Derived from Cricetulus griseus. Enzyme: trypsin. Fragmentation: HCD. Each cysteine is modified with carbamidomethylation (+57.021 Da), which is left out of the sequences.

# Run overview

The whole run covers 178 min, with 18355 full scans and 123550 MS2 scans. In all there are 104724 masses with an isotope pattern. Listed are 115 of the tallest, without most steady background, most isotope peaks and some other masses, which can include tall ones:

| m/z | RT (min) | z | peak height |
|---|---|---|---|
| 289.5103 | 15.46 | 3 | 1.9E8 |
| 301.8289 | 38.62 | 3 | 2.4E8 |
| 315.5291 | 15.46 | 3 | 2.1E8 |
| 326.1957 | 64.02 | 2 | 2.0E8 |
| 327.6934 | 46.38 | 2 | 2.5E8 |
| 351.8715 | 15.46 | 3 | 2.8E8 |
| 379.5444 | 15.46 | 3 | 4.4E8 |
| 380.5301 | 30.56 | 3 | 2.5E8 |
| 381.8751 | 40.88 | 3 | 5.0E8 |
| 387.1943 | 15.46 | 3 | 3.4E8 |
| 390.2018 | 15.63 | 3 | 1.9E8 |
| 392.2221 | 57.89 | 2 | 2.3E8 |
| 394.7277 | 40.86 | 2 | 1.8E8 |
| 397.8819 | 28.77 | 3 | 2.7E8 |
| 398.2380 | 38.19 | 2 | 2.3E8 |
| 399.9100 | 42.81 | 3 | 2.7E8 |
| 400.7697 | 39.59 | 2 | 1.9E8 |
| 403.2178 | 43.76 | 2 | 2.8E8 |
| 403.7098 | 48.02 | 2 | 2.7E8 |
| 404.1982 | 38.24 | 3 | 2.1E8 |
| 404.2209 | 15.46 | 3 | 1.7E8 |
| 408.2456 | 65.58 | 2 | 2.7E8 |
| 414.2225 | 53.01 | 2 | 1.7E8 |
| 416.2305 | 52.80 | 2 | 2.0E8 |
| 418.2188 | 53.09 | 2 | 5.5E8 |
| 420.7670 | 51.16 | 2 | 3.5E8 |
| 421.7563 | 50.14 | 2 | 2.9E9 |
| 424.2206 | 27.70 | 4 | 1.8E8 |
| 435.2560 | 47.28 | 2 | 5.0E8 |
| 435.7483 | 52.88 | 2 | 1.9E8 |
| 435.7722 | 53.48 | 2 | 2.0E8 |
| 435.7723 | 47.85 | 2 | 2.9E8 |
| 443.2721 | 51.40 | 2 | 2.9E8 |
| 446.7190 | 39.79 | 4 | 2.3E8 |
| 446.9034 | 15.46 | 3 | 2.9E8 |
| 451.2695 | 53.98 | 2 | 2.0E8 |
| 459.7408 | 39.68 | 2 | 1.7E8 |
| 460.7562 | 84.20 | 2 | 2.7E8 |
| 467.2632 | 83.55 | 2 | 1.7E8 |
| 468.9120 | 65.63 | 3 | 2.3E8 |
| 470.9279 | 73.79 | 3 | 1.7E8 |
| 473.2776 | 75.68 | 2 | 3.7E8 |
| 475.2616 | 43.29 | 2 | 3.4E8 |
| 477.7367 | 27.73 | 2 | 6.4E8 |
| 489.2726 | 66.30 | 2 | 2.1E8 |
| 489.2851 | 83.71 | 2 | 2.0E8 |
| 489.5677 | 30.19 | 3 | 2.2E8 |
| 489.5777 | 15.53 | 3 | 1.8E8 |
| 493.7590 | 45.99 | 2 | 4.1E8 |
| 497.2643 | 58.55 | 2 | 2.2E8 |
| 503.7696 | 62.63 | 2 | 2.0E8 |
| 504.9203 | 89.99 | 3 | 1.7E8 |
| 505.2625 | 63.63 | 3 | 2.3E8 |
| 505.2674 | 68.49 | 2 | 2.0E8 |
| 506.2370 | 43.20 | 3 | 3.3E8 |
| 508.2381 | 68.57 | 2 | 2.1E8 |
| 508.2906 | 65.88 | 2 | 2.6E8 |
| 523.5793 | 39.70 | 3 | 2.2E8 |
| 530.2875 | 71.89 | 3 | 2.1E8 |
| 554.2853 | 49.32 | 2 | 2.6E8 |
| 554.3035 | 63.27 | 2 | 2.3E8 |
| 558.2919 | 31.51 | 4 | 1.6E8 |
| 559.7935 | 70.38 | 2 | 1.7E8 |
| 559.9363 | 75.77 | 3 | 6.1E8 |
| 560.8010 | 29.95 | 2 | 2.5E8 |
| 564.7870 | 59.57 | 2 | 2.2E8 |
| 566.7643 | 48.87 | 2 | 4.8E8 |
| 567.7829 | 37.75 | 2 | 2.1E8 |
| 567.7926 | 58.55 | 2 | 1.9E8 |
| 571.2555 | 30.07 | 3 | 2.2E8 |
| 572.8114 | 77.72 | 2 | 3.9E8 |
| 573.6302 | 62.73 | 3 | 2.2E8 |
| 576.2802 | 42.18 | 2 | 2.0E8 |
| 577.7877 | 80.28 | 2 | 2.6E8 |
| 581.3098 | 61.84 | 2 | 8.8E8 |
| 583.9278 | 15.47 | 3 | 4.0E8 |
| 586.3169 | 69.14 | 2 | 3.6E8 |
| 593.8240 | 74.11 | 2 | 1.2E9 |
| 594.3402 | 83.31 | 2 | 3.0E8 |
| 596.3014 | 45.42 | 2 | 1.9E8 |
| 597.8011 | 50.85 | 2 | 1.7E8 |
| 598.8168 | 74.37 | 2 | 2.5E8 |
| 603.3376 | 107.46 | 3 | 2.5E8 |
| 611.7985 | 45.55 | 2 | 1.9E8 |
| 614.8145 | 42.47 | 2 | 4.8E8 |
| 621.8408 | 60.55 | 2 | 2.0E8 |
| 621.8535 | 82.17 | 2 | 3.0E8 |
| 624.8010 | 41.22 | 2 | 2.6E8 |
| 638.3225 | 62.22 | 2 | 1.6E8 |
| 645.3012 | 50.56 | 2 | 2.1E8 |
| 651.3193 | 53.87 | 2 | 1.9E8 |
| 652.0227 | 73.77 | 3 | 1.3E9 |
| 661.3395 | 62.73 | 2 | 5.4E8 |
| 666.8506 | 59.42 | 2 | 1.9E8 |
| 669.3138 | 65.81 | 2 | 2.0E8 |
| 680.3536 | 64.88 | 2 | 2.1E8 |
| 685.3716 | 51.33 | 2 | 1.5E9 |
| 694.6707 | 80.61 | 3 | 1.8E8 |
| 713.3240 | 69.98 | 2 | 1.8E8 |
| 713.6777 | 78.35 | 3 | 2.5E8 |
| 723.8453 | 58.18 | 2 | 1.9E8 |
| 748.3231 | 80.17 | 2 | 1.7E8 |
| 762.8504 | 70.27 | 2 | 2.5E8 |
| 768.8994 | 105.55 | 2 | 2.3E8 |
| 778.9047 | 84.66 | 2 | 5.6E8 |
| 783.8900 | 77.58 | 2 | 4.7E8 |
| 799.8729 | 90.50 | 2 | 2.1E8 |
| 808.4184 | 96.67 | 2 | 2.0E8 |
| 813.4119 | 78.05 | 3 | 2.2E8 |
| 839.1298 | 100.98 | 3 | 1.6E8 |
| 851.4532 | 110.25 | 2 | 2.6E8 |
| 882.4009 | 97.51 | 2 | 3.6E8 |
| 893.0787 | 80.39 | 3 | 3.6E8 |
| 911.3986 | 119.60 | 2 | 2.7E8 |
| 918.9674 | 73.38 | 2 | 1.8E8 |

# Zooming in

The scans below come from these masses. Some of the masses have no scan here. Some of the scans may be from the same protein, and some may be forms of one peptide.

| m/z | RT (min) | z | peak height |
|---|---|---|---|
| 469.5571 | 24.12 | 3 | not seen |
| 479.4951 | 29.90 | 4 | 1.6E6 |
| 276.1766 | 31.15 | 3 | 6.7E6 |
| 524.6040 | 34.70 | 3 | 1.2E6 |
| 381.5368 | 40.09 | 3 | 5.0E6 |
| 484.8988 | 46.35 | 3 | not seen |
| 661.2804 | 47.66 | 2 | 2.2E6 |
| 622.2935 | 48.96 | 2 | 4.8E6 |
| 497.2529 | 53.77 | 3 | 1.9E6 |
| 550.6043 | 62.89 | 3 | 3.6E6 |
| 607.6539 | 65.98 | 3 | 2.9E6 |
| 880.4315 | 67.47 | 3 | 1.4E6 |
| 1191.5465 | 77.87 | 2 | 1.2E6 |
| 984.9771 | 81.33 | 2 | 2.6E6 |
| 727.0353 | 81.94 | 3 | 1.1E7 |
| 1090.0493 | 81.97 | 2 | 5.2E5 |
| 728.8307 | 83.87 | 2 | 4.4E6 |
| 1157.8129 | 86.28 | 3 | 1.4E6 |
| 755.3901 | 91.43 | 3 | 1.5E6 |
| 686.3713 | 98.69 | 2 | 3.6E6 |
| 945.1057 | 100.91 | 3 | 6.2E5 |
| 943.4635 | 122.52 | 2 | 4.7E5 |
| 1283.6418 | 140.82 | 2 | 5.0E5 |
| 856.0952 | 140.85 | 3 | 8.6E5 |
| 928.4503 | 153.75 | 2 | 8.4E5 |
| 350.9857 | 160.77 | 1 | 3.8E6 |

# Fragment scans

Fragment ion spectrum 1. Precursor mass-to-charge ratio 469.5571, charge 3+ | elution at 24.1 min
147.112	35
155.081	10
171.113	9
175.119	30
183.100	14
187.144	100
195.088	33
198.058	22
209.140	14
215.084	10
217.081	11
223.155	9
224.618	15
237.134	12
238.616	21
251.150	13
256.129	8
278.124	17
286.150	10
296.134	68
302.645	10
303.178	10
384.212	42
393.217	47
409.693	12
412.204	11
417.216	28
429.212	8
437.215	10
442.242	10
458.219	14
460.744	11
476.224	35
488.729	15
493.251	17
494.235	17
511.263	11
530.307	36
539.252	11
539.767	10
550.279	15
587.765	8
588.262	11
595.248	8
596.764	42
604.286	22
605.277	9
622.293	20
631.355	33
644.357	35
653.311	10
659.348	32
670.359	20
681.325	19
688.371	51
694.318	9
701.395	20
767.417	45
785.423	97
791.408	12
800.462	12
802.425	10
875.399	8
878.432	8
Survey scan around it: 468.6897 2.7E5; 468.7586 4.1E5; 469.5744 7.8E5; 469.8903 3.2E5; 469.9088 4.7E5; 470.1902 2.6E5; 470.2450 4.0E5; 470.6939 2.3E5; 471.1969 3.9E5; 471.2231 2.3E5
Identified fragments: 147.112 y1, 187.144 a2, 409.693 y7²⁺, 488.729 y9²⁺, 539.252 y10²⁺, 550.279 y5, 587.765 y11-H2O²⁺, 588.262 y11-H2O²⁺+i, 596.764 y11²⁺, 653.311 y12²⁺, 681.325 y6, 875.399 y8
Best hit: TLDTTGHMSSQTK (99%)
Source protein: Carnitine O-palmitoyltransferase 1, liver isoform (Cpt1a, A0A8C2QKQ4)
Probable co-eluting peptide: GHTPTQPGTLNQR [z=3] - 175.119 y1, 195.088 b2, 296.134 b3, 303.178 y2, 417.216 y3, 494.235 b5, 622.293 b6, 631.355 y5, 688.371 y6, 785.423 y7

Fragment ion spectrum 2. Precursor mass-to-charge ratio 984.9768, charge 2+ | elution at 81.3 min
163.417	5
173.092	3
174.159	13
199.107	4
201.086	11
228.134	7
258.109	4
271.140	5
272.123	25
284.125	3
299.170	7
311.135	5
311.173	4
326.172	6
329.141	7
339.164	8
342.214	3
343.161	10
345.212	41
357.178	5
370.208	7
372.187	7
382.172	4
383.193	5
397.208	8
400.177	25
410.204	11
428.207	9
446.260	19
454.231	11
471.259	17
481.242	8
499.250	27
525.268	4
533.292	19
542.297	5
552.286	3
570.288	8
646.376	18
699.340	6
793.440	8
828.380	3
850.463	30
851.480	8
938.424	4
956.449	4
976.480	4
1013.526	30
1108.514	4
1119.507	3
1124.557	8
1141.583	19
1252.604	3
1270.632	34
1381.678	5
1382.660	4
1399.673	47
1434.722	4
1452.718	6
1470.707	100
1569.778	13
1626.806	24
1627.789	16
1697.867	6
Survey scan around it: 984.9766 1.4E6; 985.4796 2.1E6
Identified fragments: 173.092 AE-CO internal, 199.107 TP internal, 201.086 AE internal, 228.134 AGV internal, 258.109 EQ internal, 272.123 b3, 299.170 AGVA internal, 343.161 b4, 345.212 y3, 357.178 EAGV internal, 372.187 a5, 382.172 b5-H2O, 400.177 b5, 446.260 y4, 471.259 a6, 481.242 b6-H2O, 499.250 b6, 533.292 y5, 552.286 b7-H2O, 570.288 b7, 646.376 y6, 699.340 b8, 793.440 y7, 828.380 b9, 850.463 y8, 938.424 b10-H2O, 976.480 precursor-NH3²⁺, 1013.526 y9, 1119.507 b11, 1124.557 y10-NH3, 1141.583 y10, 1252.604 y11-H2O, 1270.632 y11, 1381.678 y12-H2O, 1382.660 y12-NH3, 1399.673 y12, 1452.718 y13-H2O, 1470.707 y13, 1569.778 y14, 1626.806 y15
Best hit: AAEAGVAEEQYGFLSTPTK (99%)
Source protein: Microtubule-associated protein 1B (Map1b, A0A8C2MBL3)

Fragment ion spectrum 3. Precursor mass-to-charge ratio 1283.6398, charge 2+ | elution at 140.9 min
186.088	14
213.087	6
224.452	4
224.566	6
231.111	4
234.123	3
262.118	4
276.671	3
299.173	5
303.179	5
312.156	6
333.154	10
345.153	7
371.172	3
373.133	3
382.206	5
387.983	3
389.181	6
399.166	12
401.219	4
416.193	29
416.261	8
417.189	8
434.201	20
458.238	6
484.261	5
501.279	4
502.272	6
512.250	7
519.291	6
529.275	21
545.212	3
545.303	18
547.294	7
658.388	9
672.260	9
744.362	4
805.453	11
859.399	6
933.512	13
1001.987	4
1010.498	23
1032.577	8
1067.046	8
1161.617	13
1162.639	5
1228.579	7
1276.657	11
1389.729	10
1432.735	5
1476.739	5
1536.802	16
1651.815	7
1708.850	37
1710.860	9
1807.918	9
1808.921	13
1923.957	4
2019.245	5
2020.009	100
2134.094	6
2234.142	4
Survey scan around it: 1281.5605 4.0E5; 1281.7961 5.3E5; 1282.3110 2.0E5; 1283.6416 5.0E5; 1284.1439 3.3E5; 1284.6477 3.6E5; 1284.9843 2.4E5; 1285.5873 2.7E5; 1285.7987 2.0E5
Identified fragments: 186.088 b2, 213.087 PD internal, 234.123 NF-CO internal, 262.118 NF internal, 303.179 y2, 312.156 PDV internal, 333.154 b3, 416.193 b4-H2O, 416.261 y3, 434.201 b4, 519.291 a5, 529.275 b5-H2O, 545.303 y4, 547.294 b5, 658.388 y5, 805.453 y6, 933.512 y7, 1001.987 y17-NH3²⁺, 1010.498 y17²⁺, 1032.577 y8, 1067.046 y18²⁺, 1161.617 y9, 1276.657 y10, 1389.729 y11, 1536.802 y12, 1651.815 y13, 1708.850 y14, 1807.918 y15, 1808.921 y15+i, 2020.009 y17, 2234.142 y19
Best hit: ANFTLPDVGDFLDEVQFIELQR (99%)
Source protein: Heterogeneous nuclear ribonucleoprotein U-like 1 (A0A8C2MB47)

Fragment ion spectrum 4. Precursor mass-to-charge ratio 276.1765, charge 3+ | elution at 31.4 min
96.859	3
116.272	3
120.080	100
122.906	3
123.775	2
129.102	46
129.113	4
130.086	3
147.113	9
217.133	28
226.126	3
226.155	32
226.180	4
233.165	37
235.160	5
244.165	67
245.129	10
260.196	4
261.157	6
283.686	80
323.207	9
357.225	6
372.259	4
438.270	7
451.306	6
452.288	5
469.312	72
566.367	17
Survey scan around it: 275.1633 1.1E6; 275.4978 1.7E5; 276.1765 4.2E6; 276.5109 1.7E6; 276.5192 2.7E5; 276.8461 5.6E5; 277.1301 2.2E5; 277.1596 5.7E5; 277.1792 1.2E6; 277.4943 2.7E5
Identified fragments: 120.080 imm(F), 129.102 y1-H2O, 130.086 y1-NH3, 147.113 y1, 217.133 FP-CO internal, 226.155 y2-H2O, 233.165 a2, 235.160 y4²⁺, 244.165 y2, 245.129 FP internal, 261.157 b2, 283.686 y5²⁺, 323.207 PPK internal, 357.225 y6²⁺, 372.259 y3, 452.288 y4-NH3, 469.312 y4, 566.367 y5
Best hit: IFPPKPK (99%)

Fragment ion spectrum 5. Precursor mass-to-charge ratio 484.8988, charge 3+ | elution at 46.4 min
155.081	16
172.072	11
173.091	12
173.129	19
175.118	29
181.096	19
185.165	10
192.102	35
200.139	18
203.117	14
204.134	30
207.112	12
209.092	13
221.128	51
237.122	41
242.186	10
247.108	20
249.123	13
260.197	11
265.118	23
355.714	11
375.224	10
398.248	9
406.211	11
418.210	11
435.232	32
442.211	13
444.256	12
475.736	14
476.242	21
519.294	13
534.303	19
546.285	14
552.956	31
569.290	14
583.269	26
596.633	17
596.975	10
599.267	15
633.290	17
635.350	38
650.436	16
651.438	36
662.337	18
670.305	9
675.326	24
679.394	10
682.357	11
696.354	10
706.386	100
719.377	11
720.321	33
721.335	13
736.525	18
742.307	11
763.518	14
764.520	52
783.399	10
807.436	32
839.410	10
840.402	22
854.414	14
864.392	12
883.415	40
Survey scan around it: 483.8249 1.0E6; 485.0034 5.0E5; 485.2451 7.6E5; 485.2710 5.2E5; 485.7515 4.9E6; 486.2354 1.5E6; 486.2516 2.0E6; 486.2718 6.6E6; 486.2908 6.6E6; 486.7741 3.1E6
Identified fragments: 200.139 y2-H2O, 583.269 y5, 599.267 b5, 670.305 b6, 696.354 y6, 783.399 y7, 854.414 y8
Best hit: KEDPEASIDSYAK (90%)
Source protein: Carnitine O-palmitoyltransferase 1, liver isoform (Cpt1a, A0A8C2QKQ4)
Probable co-eluting peptide: YTATVPYR [z=2] - 175.118 y1, 265.118 b2, 435.232 y3, 534.303 y4, 635.350 y5, 706.386 y6, 807.436 y7

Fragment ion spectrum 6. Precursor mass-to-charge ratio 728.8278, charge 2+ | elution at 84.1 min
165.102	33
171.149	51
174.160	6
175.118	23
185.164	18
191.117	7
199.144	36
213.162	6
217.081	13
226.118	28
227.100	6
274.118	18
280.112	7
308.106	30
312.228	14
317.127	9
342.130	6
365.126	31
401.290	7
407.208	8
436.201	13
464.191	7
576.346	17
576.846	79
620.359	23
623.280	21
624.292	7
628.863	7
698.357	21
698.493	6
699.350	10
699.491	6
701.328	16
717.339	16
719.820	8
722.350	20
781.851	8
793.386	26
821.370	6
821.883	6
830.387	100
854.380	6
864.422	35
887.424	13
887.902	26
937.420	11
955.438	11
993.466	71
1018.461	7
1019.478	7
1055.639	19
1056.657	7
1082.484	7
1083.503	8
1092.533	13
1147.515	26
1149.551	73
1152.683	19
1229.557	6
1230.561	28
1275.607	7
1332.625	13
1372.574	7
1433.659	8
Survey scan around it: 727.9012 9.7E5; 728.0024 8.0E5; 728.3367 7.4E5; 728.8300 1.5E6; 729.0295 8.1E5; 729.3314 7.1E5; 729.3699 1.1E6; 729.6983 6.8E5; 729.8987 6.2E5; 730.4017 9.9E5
Identified fragments: 175.118 y1, 280.112 a2, 308.106 b2, 317.127 CGV internal, 365.126 b3, 407.208 y3, 436.201 a4, 464.191 b4, 623.280 y5, 719.820 precursor-H2O²⁺, 722.350 y6, 793.386 y7, 864.422 y8, 993.466 y9, 1092.533 y10, 1149.551 y11
Best hit: FCGVEAAVSEMTR (99%)
Source protein: Phosphoserine phosphatase (I79_017662, G3I2M2)
Probable co-eluting peptide: VVIVDPETGKEMSVYEAYR [z=3] - 199.144 b2, 312.228 b3, 701.328 y5, 887.424 y7, 1018.461 y8, 1275.607 y10, 1332.625 y11

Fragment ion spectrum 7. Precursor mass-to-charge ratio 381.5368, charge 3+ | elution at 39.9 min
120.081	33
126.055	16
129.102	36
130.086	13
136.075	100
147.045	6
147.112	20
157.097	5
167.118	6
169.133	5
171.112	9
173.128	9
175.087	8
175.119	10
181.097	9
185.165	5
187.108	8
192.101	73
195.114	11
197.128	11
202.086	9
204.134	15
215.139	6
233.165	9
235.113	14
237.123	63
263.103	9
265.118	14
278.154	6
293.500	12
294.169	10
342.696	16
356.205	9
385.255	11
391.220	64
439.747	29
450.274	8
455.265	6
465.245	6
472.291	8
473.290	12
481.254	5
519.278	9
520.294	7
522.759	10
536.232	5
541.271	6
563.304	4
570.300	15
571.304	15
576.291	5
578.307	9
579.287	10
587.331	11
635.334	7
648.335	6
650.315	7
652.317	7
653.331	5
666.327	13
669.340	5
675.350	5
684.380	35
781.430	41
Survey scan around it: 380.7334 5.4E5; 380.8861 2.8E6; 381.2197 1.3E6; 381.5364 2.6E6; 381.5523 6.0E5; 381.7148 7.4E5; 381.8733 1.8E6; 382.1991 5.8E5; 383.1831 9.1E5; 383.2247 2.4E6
Identified fragments: 120.081 imm(F), 129.102 y1-H2O, 130.086 y1-NH3, 136.075 imm(Y), 147.112 y1, 157.097 VG internal, 167.118 PP-CO internal, 187.108 y2-NH3, 195.114 PP internal, 204.134 y2, 237.123 a2, 265.118 b2, 293.500 y8³⁺, 294.169 y5²⁺, 342.696 y6²⁺, 391.220 y7²⁺, 439.747 y8²⁺, 450.274 y4, 481.254 PHFV internal, 570.300 y5-NH3, 576.291 PPPHF internal, 578.307 PPHFV internal, 587.331 y5, 635.334 PPHFVG internal, 684.380 y6, 781.430 y7
Best hit: YTPPPHFVGK (99%)
Source protein: NADH dehydrogenase [ubiquinone] iron-sulfur protein 5 (Ndufs5, A0A3L7I7X9)

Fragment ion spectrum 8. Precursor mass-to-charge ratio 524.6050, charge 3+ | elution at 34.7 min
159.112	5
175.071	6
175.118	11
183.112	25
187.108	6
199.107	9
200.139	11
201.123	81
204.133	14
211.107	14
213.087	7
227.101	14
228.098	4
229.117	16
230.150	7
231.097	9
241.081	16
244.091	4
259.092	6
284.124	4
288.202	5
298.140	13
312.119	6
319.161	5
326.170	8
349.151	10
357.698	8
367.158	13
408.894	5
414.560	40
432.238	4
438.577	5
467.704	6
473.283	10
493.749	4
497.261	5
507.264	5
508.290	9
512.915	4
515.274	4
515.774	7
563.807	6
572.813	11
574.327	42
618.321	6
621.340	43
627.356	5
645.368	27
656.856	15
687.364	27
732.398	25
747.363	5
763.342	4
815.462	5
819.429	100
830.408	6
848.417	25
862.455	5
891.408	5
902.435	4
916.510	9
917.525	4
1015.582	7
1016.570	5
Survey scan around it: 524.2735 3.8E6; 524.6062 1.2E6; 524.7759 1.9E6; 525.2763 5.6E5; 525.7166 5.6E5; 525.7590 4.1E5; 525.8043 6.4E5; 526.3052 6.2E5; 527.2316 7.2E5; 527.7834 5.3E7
Identified fragments: 231.097 a2, 241.081 b2-H2O, 259.092 b2, 298.140 EAP internal, 312.119 b3-H2O, 326.170 PEV internal, 414.560 y11³⁺, 508.290 y9²⁺, 563.807 y10-H2O²⁺, 572.813 y10²⁺, 621.340 y11²⁺, 656.856 y12²⁺, 687.364 y6, 815.462 y7, 916.510 y8, 1015.582 y9
Best hit: EEAPEVTKPSQVEK as its M+1 isotope (99%)
Source protein: Microtubule-associated protein 1B (Map1b, A0A8C2MBL3)

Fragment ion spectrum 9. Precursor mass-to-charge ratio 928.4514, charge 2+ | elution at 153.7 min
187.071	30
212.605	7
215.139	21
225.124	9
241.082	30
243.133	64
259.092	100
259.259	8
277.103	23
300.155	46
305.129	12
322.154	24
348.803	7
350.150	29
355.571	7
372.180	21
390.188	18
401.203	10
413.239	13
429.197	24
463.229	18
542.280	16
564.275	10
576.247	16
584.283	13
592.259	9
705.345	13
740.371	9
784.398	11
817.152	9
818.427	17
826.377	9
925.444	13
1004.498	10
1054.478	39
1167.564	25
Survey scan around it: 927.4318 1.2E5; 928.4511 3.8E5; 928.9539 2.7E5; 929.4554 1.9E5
Identified fragments: 187.071 GE internal, 215.139 IT internal, 225.124 EL-H2O internal, 243.133 EL internal, 259.092 y2-H2O, 277.103 y2, 300.155 LGE internal, 322.154 a2, 350.150 b2, 372.180 y3-H2O, 390.188 y3, 413.239 ELLG internal, 429.197 GELE internal, 463.229 b3, 564.275 b4, 576.247 y5, 784.398 y7-H2O, 826.377 b6, 925.444 b7, 1054.478 b8, 1167.564 b9
Best hit: WYITDFVELLGELEE (99%)
Source protein: Phosphoserine phosphatase (I79_017662, G3I2M2)

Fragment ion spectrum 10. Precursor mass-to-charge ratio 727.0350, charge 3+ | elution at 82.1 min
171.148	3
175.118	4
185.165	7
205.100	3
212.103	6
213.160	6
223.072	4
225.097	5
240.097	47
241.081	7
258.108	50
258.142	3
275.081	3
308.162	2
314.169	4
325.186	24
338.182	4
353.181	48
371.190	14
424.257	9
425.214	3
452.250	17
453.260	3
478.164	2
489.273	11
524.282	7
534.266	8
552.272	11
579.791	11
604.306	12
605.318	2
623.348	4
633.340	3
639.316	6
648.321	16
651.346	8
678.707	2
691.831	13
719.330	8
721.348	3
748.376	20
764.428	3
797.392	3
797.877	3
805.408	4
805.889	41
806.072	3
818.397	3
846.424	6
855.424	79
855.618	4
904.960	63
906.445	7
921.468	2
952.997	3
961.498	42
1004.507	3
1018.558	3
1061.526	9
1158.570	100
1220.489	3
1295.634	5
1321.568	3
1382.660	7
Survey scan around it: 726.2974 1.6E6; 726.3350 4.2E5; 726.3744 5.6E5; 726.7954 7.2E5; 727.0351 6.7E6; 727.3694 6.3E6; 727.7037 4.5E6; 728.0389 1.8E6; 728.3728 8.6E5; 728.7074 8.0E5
Identified fragments: 175.118 y1, 185.165 IV-CO internal, 213.160 IV internal, 225.097 SH internal, 240.097 b2-H2O, 241.081 b2-NH3, 258.108 b2, 314.169 VVD internal, 338.182 LSH internal, 353.181 b3-H2O, 371.190 b3, 452.250 b4-H2O, 489.273 y4, 579.791 y11²⁺, 604.306 y5, 639.316 y12-H2O²⁺, 648.321 y12²⁺, 691.831 y13²⁺, 719.330 y6, 748.376 y14²⁺, 805.889 y15²⁺, 818.397 y7, 846.424 y16-H2O²⁺, 855.424 y16²⁺, 904.960 y17²⁺, 952.997 y18-NH3²⁺, 961.498 y18²⁺, 1004.507 y9, 1061.526 y10, 1158.570 y11, 1295.634 y12, 1382.660 y13
Best hit: EQIVVDLSHPGVSVDDQVSR (99%)
Source protein: UDP-glucose 6-dehydrogenase (LOC100770435, A0A8C2MC28)

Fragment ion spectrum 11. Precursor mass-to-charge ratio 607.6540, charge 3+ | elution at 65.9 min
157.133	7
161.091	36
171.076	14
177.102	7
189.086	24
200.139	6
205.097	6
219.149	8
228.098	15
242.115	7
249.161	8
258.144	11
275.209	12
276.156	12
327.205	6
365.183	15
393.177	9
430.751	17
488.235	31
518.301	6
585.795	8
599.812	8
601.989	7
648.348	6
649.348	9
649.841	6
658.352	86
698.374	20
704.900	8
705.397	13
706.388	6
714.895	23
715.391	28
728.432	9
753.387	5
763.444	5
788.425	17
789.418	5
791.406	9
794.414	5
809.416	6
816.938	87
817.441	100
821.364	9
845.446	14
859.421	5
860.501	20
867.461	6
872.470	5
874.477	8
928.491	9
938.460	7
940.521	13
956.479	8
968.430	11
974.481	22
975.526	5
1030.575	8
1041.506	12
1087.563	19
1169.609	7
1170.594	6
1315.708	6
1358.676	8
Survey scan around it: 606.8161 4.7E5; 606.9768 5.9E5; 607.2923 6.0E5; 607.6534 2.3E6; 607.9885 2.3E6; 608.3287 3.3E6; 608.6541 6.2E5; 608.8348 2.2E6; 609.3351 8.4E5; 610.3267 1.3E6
Identified fragments: 161.091 a2, 171.076 b2-H2O, 177.102 GF-CO internal, 189.086 b2, 205.097 GF internal, 228.098 b3-H2O, 258.144 EK internal, 275.209 y2, 365.183 a4, 393.177 b4, 601.989 precursor-NH3³⁺, 649.348 y11-H2O²⁺, 649.841 y11-NH3²⁺, 658.352 y11²⁺, 705.397 y6, 706.388 y12-NH3²⁺, 714.895 y12²⁺, 715.391 y12²⁺+i, 788.425 y13²⁺, 816.938 y14²⁺, 817.441 y14²⁺+i, 867.461 y15²⁺, 1087.563 y9-H2O, 1315.708 y11
Best hit: STGFIPIREDFGPEKK (90%)
Source protein: Microtubule-associated protein 1B (Map1b, A0A8C2MBL3)
Probable co-eluting peptide: KIEFPLPDEK [z=2] - 276.156 y2, 488.235 y4, 698.374 y6, 728.432 b6, 974.481 y8

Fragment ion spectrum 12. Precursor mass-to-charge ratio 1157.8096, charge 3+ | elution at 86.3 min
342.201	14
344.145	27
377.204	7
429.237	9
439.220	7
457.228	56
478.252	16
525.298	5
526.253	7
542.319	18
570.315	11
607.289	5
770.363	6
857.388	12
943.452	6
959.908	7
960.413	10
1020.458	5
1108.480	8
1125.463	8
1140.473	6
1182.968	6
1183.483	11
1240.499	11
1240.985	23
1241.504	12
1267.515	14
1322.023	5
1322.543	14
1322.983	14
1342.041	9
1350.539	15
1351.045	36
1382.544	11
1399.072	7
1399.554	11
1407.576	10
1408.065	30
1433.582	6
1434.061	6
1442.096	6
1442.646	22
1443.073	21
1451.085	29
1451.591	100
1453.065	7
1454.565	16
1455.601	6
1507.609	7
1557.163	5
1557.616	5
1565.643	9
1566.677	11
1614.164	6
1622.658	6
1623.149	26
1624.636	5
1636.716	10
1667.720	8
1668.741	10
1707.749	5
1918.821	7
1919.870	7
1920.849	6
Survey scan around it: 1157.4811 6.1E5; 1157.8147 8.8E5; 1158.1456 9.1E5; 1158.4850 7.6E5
Identified fragments: 342.201 b3, 344.145 LDD internal, 377.204 y3, 429.237 a4, 439.220 b4-H2O, 457.228 b4, 478.252 y4, 542.319 a5, 570.315 b5, 607.289 y5, 770.363 y6, 857.388 y7, 959.908 y17²⁺, 960.413 y17²⁺+i, 1020.458 y8, 1125.463 y20²⁺, 1182.968 y21²⁺, 1240.499 y22²⁺, 1267.515 y10, 1322.023 y23²⁺, 1342.041 b25-H2O²⁺, 1350.539 y24²⁺, 1351.045 b25²⁺, 1382.544 y11, 1407.576 y25²⁺, 1408.065 y25²⁺+i, 1451.085 y26²⁺, 1451.591 y26²⁺+i, 1507.609 y27²⁺, 1566.677 y13, 1622.658 y29²⁺, 1623.149 y29²⁺+i, 1667.720 y14, 1918.821 y17
Best hit: LLDDISNGYDDSEDGGHTLADCSYSYETTEK as its M+1 isotope (55%) or LLDDISN[+0.9840]GYDDSEDGGHTLADCSYSYETTEK (35%)
The 1 Da shift has two readings: isotope or deamidation.
Source protein: Microtubule-associated protein 1B (Map1b, A0A8C2MBL3)

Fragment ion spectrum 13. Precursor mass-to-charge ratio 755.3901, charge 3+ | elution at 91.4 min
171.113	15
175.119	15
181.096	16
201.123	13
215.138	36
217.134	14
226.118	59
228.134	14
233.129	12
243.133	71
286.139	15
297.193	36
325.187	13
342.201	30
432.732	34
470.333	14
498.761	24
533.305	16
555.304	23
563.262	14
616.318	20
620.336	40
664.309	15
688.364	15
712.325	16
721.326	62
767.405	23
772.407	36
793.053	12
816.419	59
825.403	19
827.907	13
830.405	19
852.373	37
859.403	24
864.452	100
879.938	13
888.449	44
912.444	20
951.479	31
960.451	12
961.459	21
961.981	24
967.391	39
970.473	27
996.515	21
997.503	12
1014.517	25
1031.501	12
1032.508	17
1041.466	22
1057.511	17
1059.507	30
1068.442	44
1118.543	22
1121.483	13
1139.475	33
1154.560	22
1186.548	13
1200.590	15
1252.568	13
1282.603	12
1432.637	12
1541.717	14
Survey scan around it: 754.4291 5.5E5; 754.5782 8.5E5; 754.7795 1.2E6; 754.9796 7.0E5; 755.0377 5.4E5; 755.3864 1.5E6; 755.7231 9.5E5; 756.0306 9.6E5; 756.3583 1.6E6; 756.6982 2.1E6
Identified fragments: 175.119 y1, 215.138 a2, 243.133 b2, 286.139 GDL internal, 297.193 PAK internal, 342.201 b3, 432.732 y8²⁺, 533.305 y5, 620.336 y6, 767.405 y7, 864.452 y8, 879.938 y17-NH3²⁺, 888.449 y17²⁺, 951.479 y9, 961.981 y18²⁺, 1200.590 b11
Best hit: IEVFPAKENGDLSPFSGTSLR (99%)
Source protein: 1-phosphatidylinositol 4,5-bisphosphate phosphodiesterase gamma (Plcg1, A0A9J7K9A8)
Probable co-eluting peptide: IPSAVGYQPTLATDMGTMQER [z=3] - 563.262 y4, 664.309 y5, 688.364 b7, 721.326 y6, 816.419 b8, 852.373 y7, 967.391 y8, 1068.442 y9, 1139.475 y10, 1252.568 y11

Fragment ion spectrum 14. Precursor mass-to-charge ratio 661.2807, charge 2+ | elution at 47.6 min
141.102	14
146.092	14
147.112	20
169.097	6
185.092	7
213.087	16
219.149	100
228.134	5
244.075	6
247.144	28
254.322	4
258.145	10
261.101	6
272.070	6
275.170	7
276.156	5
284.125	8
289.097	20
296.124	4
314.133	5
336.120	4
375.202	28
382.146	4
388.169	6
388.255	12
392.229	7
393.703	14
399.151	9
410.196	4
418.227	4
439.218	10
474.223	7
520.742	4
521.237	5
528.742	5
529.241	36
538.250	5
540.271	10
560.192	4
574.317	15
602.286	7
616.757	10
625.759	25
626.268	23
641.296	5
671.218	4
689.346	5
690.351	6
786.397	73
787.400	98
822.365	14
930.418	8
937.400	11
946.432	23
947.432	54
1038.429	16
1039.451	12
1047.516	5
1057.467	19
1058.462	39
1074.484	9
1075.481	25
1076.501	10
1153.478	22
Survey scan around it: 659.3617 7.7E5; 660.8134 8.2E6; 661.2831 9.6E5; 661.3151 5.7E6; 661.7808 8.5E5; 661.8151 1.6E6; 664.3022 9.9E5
Identified fragments: 141.102 a2, 147.112 y1, 169.097 b2, 258.145 y2-H2O, 276.156 y2, 284.125 b3, 439.218 y3, 602.286 y4, 616.757 y10-H2O²⁺, 625.759 y10²⁺, 822.365 y6, 937.400 y7, 1038.429 y8, 1153.478 y9
Best hit: APDTDGYYYEK (99%)
Source protein: Microtubule-associated protein 1B (Map1b, A0A8C2MBL3)
Probable co-eluting peptide: FVQCPDGELQK [z=2] - 247.144 b2, 275.170 y2, 375.202 b3, 388.255 y3, 574.317 y5, 689.346 y6, 786.397 y7, 946.432 y8, 1074.484 y9

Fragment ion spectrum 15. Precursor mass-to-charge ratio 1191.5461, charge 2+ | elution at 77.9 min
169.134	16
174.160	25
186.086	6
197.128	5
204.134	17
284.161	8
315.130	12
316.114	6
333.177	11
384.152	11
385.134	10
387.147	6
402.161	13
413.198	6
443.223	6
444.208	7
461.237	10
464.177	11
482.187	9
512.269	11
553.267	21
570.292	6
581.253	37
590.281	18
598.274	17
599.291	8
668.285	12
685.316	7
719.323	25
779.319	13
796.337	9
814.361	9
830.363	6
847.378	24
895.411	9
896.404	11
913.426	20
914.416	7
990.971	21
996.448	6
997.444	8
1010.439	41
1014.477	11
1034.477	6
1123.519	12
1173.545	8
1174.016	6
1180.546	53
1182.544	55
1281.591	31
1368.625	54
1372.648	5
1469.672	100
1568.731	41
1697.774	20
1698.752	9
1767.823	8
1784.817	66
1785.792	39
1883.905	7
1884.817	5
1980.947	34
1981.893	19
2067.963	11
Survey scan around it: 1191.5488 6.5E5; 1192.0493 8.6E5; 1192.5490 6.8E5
Identified fragments: 169.134 PV-CO internal, 186.086 b2, 197.128 PV internal, 204.134 y2, 284.161 SPV internal, 315.130 b3, 333.177 y3, 384.152 b4-H2O, 385.134 b4-NH3, 387.147 QEE internal, 402.161 b4, 443.223 y4-H2O, 444.208 y4-NH3, 461.237 y4, 482.187 b5-NH3, 512.269 PVSEV internal, 581.253 b6-NH3, 590.281 y5, 598.274 b6, 668.285 b7-NH3, 685.316 b7, 719.323 y6, 796.337 b8-H2O, 814.361 b8, 830.363 y7-NH3, 847.378 y7, 895.411 b9-H2O, 896.404 b9-NH3, 913.426 b9, 990.971 y18²⁺, 996.448 b10-H2O, 997.444 b10-NH3, 1010.439 y8, 1014.477 b10, 1034.477 y19²⁺, 1123.519 y9, 1180.546 y10, 1182.544 precursor-H2O²⁺, 1281.591 y11, 1368.625 y12, 1372.648 b14, 1469.672 y13, 1568.731 y14, 1697.774 y15, 1767.823 y16-NH3, 1784.817 y16, 1883.905 y17, 1980.947 y18, 2067.963 y19
Best hit: QGESPVSEVTSTGLYQEEQEGK (99%)
Source protein: Microtubule-associated protein 1B (Map1b, A0A8C2MBL3)

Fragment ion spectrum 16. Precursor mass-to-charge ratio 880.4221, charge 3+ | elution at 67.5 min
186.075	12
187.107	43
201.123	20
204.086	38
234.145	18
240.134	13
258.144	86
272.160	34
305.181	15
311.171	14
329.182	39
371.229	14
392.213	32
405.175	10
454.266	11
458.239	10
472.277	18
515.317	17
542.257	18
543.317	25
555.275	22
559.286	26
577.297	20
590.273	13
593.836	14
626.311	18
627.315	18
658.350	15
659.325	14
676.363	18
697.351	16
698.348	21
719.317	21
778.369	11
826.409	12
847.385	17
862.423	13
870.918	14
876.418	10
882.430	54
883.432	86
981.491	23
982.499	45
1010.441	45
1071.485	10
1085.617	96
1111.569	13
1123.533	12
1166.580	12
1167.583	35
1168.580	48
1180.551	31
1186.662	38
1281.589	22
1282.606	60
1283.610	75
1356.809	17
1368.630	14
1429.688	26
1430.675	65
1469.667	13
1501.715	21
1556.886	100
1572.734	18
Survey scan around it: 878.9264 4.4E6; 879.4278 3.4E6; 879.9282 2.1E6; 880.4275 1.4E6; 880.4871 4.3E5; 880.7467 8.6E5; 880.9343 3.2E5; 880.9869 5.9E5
Relative to scan 15, the neutral mass is about 257.17 Da heavier. Shared peaks include that scan's y6, y7, y8, y9, y10, y11, y12 and y13.
Identified fragments: 187.107 y2-NH3, 240.134 b2-H2O, 258.144 b2, 272.160 TGL internal, 590.273 y5, 627.315 b12-H2O²⁺, 719.317 y6, 847.385 y7, 1010.441 y8, 1071.485 b10, 1123.533 y9, 1180.551 y10, 1281.589 y11, 1368.630 y12, 1469.667 y13
Best hit: EKQGESPVSEVTSTGLYQEEQEGK (90%)
Source protein: Microtubule-associated protein 1B (Map1b, A0A8C2MBL3)

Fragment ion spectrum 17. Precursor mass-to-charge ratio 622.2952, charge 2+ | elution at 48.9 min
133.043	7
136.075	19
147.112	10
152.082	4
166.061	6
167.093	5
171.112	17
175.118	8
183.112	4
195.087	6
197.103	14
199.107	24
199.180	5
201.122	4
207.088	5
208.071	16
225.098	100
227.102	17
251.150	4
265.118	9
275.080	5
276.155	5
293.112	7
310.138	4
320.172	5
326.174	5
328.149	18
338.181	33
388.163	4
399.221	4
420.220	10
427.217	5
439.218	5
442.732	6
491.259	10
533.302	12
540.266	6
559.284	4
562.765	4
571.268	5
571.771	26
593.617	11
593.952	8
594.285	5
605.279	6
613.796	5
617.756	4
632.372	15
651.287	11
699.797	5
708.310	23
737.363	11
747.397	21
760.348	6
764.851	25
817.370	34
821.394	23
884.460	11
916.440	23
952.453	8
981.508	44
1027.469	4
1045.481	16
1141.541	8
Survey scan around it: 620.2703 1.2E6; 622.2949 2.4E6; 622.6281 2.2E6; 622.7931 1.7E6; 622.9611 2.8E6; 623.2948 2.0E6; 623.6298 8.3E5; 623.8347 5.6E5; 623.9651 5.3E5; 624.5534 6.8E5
Identified fragments: 136.075 imm(Y), 147.112 y1, 171.112 a2, 199.107 b2, 276.155 y2, 310.138 b3-H2O, 328.149 b3, 399.221 a4, 427.217 b4, 439.218 y3, 540.266 y4, 562.765 y10-H2O²⁺, 571.771 y10²⁺, 760.348 y6, 817.370 y7, 916.440 y8, 1027.469 y9-H2O, 1045.481 y9
Best hit: TPEVGGYTYEK (99%)
Source protein: Microtubule-associated protein 1B (Map1b, A0A8C2MBL3)
Probable co-eluting peptide: SHLLNCCPHDVLSGTR [z=3] - 175.118 y1, 225.098 b2, 338.181 b3, 420.220 y4, 533.302 y5, 632.372 y6, 747.397 y7, 884.460 y8, 981.508 y9, 1141.541 y10

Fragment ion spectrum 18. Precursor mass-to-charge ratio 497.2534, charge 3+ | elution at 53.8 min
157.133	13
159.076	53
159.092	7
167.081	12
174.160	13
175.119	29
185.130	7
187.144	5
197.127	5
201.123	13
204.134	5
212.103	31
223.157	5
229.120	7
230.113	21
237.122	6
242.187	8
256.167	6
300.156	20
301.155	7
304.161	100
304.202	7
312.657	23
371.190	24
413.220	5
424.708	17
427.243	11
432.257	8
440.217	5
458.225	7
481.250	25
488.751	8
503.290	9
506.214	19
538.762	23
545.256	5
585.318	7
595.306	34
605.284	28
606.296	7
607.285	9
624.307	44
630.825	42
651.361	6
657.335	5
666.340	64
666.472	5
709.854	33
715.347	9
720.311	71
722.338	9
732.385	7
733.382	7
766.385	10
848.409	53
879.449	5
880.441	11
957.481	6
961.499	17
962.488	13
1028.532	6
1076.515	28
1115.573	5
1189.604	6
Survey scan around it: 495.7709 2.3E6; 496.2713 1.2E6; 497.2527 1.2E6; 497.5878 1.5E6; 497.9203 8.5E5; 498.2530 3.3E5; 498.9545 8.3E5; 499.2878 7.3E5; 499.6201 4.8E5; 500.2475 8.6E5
Identified fragments: 157.133 AL-CO internal, 159.076 b2, 175.119 y1, 185.130 AL internal, 201.123 LD-CO internal, 212.103 b3-H2O, 229.120 LD internal, 230.113 b3, 242.187 IK internal, 256.167 AAL internal, 300.156 ALD internal, 301.155 b4, 304.161 y2, 371.190 AALD internal, 424.708 y7²⁺, 481.250 y8²⁺, 506.214 y4, 538.762 y9²⁺, 595.306 y10²⁺, 605.284 y5, 630.825 y11²⁺, 657.335 y12-H2O²⁺, 666.340 y12²⁺, 709.854 y13²⁺, 720.311 y6, 848.409 y7, 961.499 y8, 1076.515 y9, 1189.604 y10
Best hit: ASAALDIKDVSDER (99%)
Source protein: Microtubule-associated protein 1B (Map1b, A0A8C2MBL3)

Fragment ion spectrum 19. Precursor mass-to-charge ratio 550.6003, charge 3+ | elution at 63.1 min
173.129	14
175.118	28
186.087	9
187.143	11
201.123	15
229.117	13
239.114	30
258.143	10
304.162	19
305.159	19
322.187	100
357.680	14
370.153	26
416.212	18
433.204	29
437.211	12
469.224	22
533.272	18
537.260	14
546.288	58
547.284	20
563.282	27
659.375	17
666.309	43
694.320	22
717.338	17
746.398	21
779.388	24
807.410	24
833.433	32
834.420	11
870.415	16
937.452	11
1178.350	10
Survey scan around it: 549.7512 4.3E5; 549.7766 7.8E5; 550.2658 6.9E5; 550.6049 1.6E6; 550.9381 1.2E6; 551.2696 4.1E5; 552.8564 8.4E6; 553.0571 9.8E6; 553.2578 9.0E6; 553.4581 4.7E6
Identified fragments: none made
Best hit: no confident match
Seems to contain ions of: THMVVSNTLEDFQK [z=3] - 239.114 b2, 370.153 b3, 469.224 b4, 666.309 y5, 779.388 y6, 870.415 b8

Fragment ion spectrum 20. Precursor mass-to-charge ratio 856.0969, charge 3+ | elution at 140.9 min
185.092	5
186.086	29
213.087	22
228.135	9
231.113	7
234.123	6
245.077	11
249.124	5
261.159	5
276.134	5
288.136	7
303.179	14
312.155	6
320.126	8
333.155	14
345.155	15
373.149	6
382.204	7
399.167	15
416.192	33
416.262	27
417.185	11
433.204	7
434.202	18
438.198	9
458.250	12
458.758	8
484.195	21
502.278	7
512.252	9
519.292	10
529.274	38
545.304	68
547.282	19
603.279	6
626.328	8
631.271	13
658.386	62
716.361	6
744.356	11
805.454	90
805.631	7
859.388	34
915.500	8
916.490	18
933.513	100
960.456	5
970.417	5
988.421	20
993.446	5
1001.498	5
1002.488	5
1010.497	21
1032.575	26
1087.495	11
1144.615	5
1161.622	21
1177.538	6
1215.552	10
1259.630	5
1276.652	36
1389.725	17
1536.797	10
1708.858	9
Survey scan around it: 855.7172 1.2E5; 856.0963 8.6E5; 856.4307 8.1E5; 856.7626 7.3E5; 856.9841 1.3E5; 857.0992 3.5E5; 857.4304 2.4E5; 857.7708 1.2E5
The same neutral mass as scan 3, at another charge and at about the same time. Recurring here: that scan's y7, y8, y9, y10, y11, y12, y14 and y17²⁺.
Identified fragments: 185.092 PD-CO internal, 186.086 b2, 213.087 PD internal, 228.135 VQ internal, 231.113 FT-H2O internal, 245.077 DE internal, 249.124 FT internal, 261.159 FL internal, 276.134 QF internal, 303.179 y2, 312.155 PDV internal, 320.126 GDF internal, 333.155 b3, 416.192 b4-H2O, 416.262 y3, 433.204 GDFL internal, 434.202 b4, 458.250 y7-H2O²⁺, 519.292 a5, 529.274 b5-H2O, 545.304 y4, 547.282 b5, 626.328 b6-H2O, 631.271 PDVGDF internal, 658.386 y5, 805.454 y6, 915.500 y7-H2O, 916.490 y7-NH3, 933.513 y7, 1001.498 y17-H2O²⁺, 1010.497 y17²⁺, 1032.575 y8, 1144.615 y9-NH3, 1161.622 y9, 1177.538 b11, 1259.630 y10-NH3, 1276.652 y10, 1389.725 y11, 1536.797 y12, 1708.858 y14
Best hit: ANFTLPDVGDFLDEVQFIELQR (99%)
Source protein: Heterogeneous nuclear ribonucleoprotein U-like 1 (A0A8C2MB47)

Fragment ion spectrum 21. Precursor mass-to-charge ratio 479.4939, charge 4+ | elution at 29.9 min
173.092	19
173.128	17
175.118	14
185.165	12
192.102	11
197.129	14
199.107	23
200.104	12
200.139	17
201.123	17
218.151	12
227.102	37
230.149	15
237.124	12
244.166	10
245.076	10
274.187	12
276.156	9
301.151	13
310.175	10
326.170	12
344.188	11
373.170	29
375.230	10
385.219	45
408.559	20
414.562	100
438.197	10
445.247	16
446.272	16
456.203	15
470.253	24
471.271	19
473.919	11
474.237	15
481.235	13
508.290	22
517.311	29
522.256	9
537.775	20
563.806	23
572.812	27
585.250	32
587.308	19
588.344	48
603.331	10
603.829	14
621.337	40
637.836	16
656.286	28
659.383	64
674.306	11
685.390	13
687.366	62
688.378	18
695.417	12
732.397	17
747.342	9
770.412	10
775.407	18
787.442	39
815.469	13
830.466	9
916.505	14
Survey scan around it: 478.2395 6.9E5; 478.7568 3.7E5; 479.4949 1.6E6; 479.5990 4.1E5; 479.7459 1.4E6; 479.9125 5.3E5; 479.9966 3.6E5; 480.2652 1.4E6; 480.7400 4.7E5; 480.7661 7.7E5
Identified fragments: 173.092 b3²⁺, 276.156 y2, 326.170 PEV internal, 344.188 y6²⁺, 375.230 y3, 414.562 y11³⁺, 456.203 b4-H2O, 508.290 y9²⁺, 563.806 y10-H2O²⁺, 572.812 y10²⁺, 585.250 b5-H2O, 621.337 y11²⁺, 656.286 b6-H2O, 674.306 b6, 687.366 y6, 815.469 y7, 916.505 y8
Best hit: ESKEEAPEVTKPSQVEK (99%)
Source protein: Microtubule-associated protein 1B (Map1b, A0A8C2MBL3)
Probable co-eluting peptide: TAQAAAALSR [z=2] - 175.118 y1, 301.151 b3, 446.272 y4, 517.311 y5, 588.344 y6, 659.383 y7, 787.442 y8

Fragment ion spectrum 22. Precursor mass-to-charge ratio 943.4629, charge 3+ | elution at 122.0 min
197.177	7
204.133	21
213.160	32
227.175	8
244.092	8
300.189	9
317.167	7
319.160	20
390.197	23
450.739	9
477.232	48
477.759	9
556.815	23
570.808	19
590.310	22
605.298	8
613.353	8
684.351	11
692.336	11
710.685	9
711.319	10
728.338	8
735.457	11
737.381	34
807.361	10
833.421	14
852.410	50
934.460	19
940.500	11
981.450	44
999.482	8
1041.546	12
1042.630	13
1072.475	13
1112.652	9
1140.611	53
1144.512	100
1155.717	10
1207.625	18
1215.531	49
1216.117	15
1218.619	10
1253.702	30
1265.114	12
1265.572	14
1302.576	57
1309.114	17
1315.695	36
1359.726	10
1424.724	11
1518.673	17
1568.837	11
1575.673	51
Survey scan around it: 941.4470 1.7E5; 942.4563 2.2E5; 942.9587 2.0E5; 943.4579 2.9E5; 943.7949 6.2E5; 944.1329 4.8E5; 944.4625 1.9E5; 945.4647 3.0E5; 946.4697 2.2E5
Identified fragments: 204.133 y2, 213.160 b2, 227.175 LI internal, 244.092 ADG internal, 300.189 b3, 319.160 y3, 390.197 y4, 477.232 y5, 570.808 b10²⁺, 590.310 y6, 735.457 b7-H3PO4, 737.381 y7, 833.421 b7, 852.410 y8, 981.450 y9, 1042.630 b10-H3PO4, 1140.611 b10, 1144.512 y10, 1155.717 b11-H3PO4, 1215.531 y11, 1216.117 y23-H3PO4²⁺, 1253.702 b11, 1265.114 y23²⁺, 1302.576 y12, 1518.673 y14, 1575.673 y15
Best hit: VLSPLRS[+79.9663]PPLIGSESAYEDFLSADGK (80%) or VLS[+79.9663]PLRSPPLIGSESAYEDFLSADGK (10%)
The site of the modification is ambiguous.
Source protein: Microtubule-associated protein 1B (Map1b, A0A8C2MBL3)

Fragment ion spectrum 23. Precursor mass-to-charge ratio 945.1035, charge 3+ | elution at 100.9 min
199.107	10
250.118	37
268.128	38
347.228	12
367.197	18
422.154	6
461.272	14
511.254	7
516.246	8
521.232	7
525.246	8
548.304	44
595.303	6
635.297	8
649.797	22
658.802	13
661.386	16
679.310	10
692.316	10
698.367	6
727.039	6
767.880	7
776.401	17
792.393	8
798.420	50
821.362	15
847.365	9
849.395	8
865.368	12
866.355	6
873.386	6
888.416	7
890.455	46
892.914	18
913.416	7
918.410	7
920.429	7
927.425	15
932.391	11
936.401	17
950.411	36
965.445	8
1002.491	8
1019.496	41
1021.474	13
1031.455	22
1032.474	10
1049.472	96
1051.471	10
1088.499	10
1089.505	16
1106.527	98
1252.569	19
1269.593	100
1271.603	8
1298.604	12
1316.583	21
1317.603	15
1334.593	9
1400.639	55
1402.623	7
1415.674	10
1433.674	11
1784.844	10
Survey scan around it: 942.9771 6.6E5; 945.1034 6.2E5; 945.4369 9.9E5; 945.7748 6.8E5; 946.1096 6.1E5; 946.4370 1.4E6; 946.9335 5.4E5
Identified fragments: 199.107 PT internal, 347.228 y3, 422.154 YEE internal, 461.272 y4, 511.254 b6-H2O, 516.246 PTSVM internal, 548.304 y5, 635.297 y11²⁺, 661.386 y6, 679.310 PTSVMY internal, 692.316 b7, 776.401 y7, 821.362 b8, 890.455 y8, 892.914 y16²⁺, 932.391 b9-H2O, 950.411 b9, 1002.491 y9-NH3, 1019.496 y9, 1021.474 a10, 1031.455 b10-H2O, 1049.472 b10, 1089.505 y10-NH3, 1106.527 y10, 1252.569 y11-NH3, 1269.593 y11, 1316.583 b13-H2O, 1334.593 b13, 1400.639 y12, 1415.674 b14-H2O, 1433.674 b14, 1784.844 y16
Best hit: LAEGSAYEEVPTSVMYSENDISNSIK (99%)
Source protein: 1-phosphatidylinositol 4,5-bisphosphate phosphodiesterase gamma (Plcg1, A0A9J7K9A8)

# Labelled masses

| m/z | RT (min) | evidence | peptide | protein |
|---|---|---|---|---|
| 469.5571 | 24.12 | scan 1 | TLDTTGHMSSQTK | Cpt1a |
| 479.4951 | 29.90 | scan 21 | ESKEEAPEVTKPSQVEK | Map1b |
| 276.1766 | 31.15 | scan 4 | IFPPKPK | - |
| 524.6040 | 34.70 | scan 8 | EEAPEVTKPSQVEK as its M+1 isotope | Map1b |
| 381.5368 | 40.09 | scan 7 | YTPPPHFVGK | Ndufs5 |
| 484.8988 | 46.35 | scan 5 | KEDPEASIDSYAK | Cpt1a |
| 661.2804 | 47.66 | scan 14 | APDTDGYYYEK | Map1b |
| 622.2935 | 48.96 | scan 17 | TPEVGGYTYEK | Map1b |
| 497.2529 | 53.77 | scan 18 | ASAALDIKDVSDER | Map1b |
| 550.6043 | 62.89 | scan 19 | no label | - |
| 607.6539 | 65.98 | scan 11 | STGFIPIREDFGPEKK | Map1b |
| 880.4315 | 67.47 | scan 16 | EKQGESPVSEVTSTGLYQEEQEGK | Map1b |
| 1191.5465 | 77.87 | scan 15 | QGESPVSEVTSTGLYQEEQEGK | Map1b |
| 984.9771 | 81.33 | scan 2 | AAEAGVAEEQYGFLSTPTK | Map1b |
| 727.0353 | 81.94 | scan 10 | EQIVVDLSHPGVSVDDQVSR | UDP-glucose 6-dehydrogenase (A0A8C2MC28) |
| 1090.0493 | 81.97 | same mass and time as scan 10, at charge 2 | EQIVVDLSHPGVSVDDQVSR | UDP-glucose 6-dehydrogenase (A0A8C2MC28) |
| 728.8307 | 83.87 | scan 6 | FCGVEAAVSEMTR | Phosphoserine phosphatase (G3I2M2) |
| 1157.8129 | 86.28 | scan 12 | LLDDISNGYDDSEDGGHTLADCSYSYETTEK as its M+1 isotope (uncertain) | Map1b |
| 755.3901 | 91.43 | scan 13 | IEVFPAKENGDLSPFSGTSLR | Plcg1 |
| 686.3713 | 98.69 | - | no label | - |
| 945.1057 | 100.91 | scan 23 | LAEGSAYEEVPTSVMYSENDISNSIK | Plcg1 |
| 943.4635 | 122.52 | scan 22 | VLSPLRS[+79.9663]PPLIGSESAYEDFLSADGK (site uncertain) | Map1b |
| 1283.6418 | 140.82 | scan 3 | ANFTLPDVGDFLDEVQFIELQR | Heterogeneous nuclear ribonucleoprotein U-like 1 (A0A8C2MB47) |
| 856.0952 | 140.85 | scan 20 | ANFTLPDVGDFLDEVQFIELQR | Heterogeneous nuclear ribonucleoprotein U-like 1 (A0A8C2MB47) |
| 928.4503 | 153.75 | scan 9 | WYITDFVELLGELEE | Phosphoserine phosphatase (G3I2M2) |
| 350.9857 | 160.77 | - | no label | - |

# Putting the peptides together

- Scans 1 and 5: 2 peptides of Carnitine O-palmitoyltransferase 1, liver isoform (Cpt1a, A0A8C2QKQ4). These scans cover residues 90-102 and 429-441 of its 773 residues.
- Scans 2, 8, 11, 12, 14, 15, 16, 17, 18, 21 and 22: 11 peptides of Microtubule-associated protein 1B (Map1b, A0A8C2MBL3). These scans cover residues 560-576, 1051-1069, 1234-1247, 1392-1417, 1432-1471, 1892-1902, 1960-1970 and 1977-2007 of its 2462 residues.
- Scans 6 and 9: 2 peptides of Phosphoserine phosphatase (I79_017662, G3I2M2). These scans cover residues 62-74 and 236-250 of its 250 residues.
- Scans 13 and 23: 2 peptides of 1-phosphatidylinositol 4,5-bisphosphate phosphodiesterase gamma (Plcg1, A0A9J7K9A8). These scans cover residues 467-492 and 1210-1230 of its 1320 residues.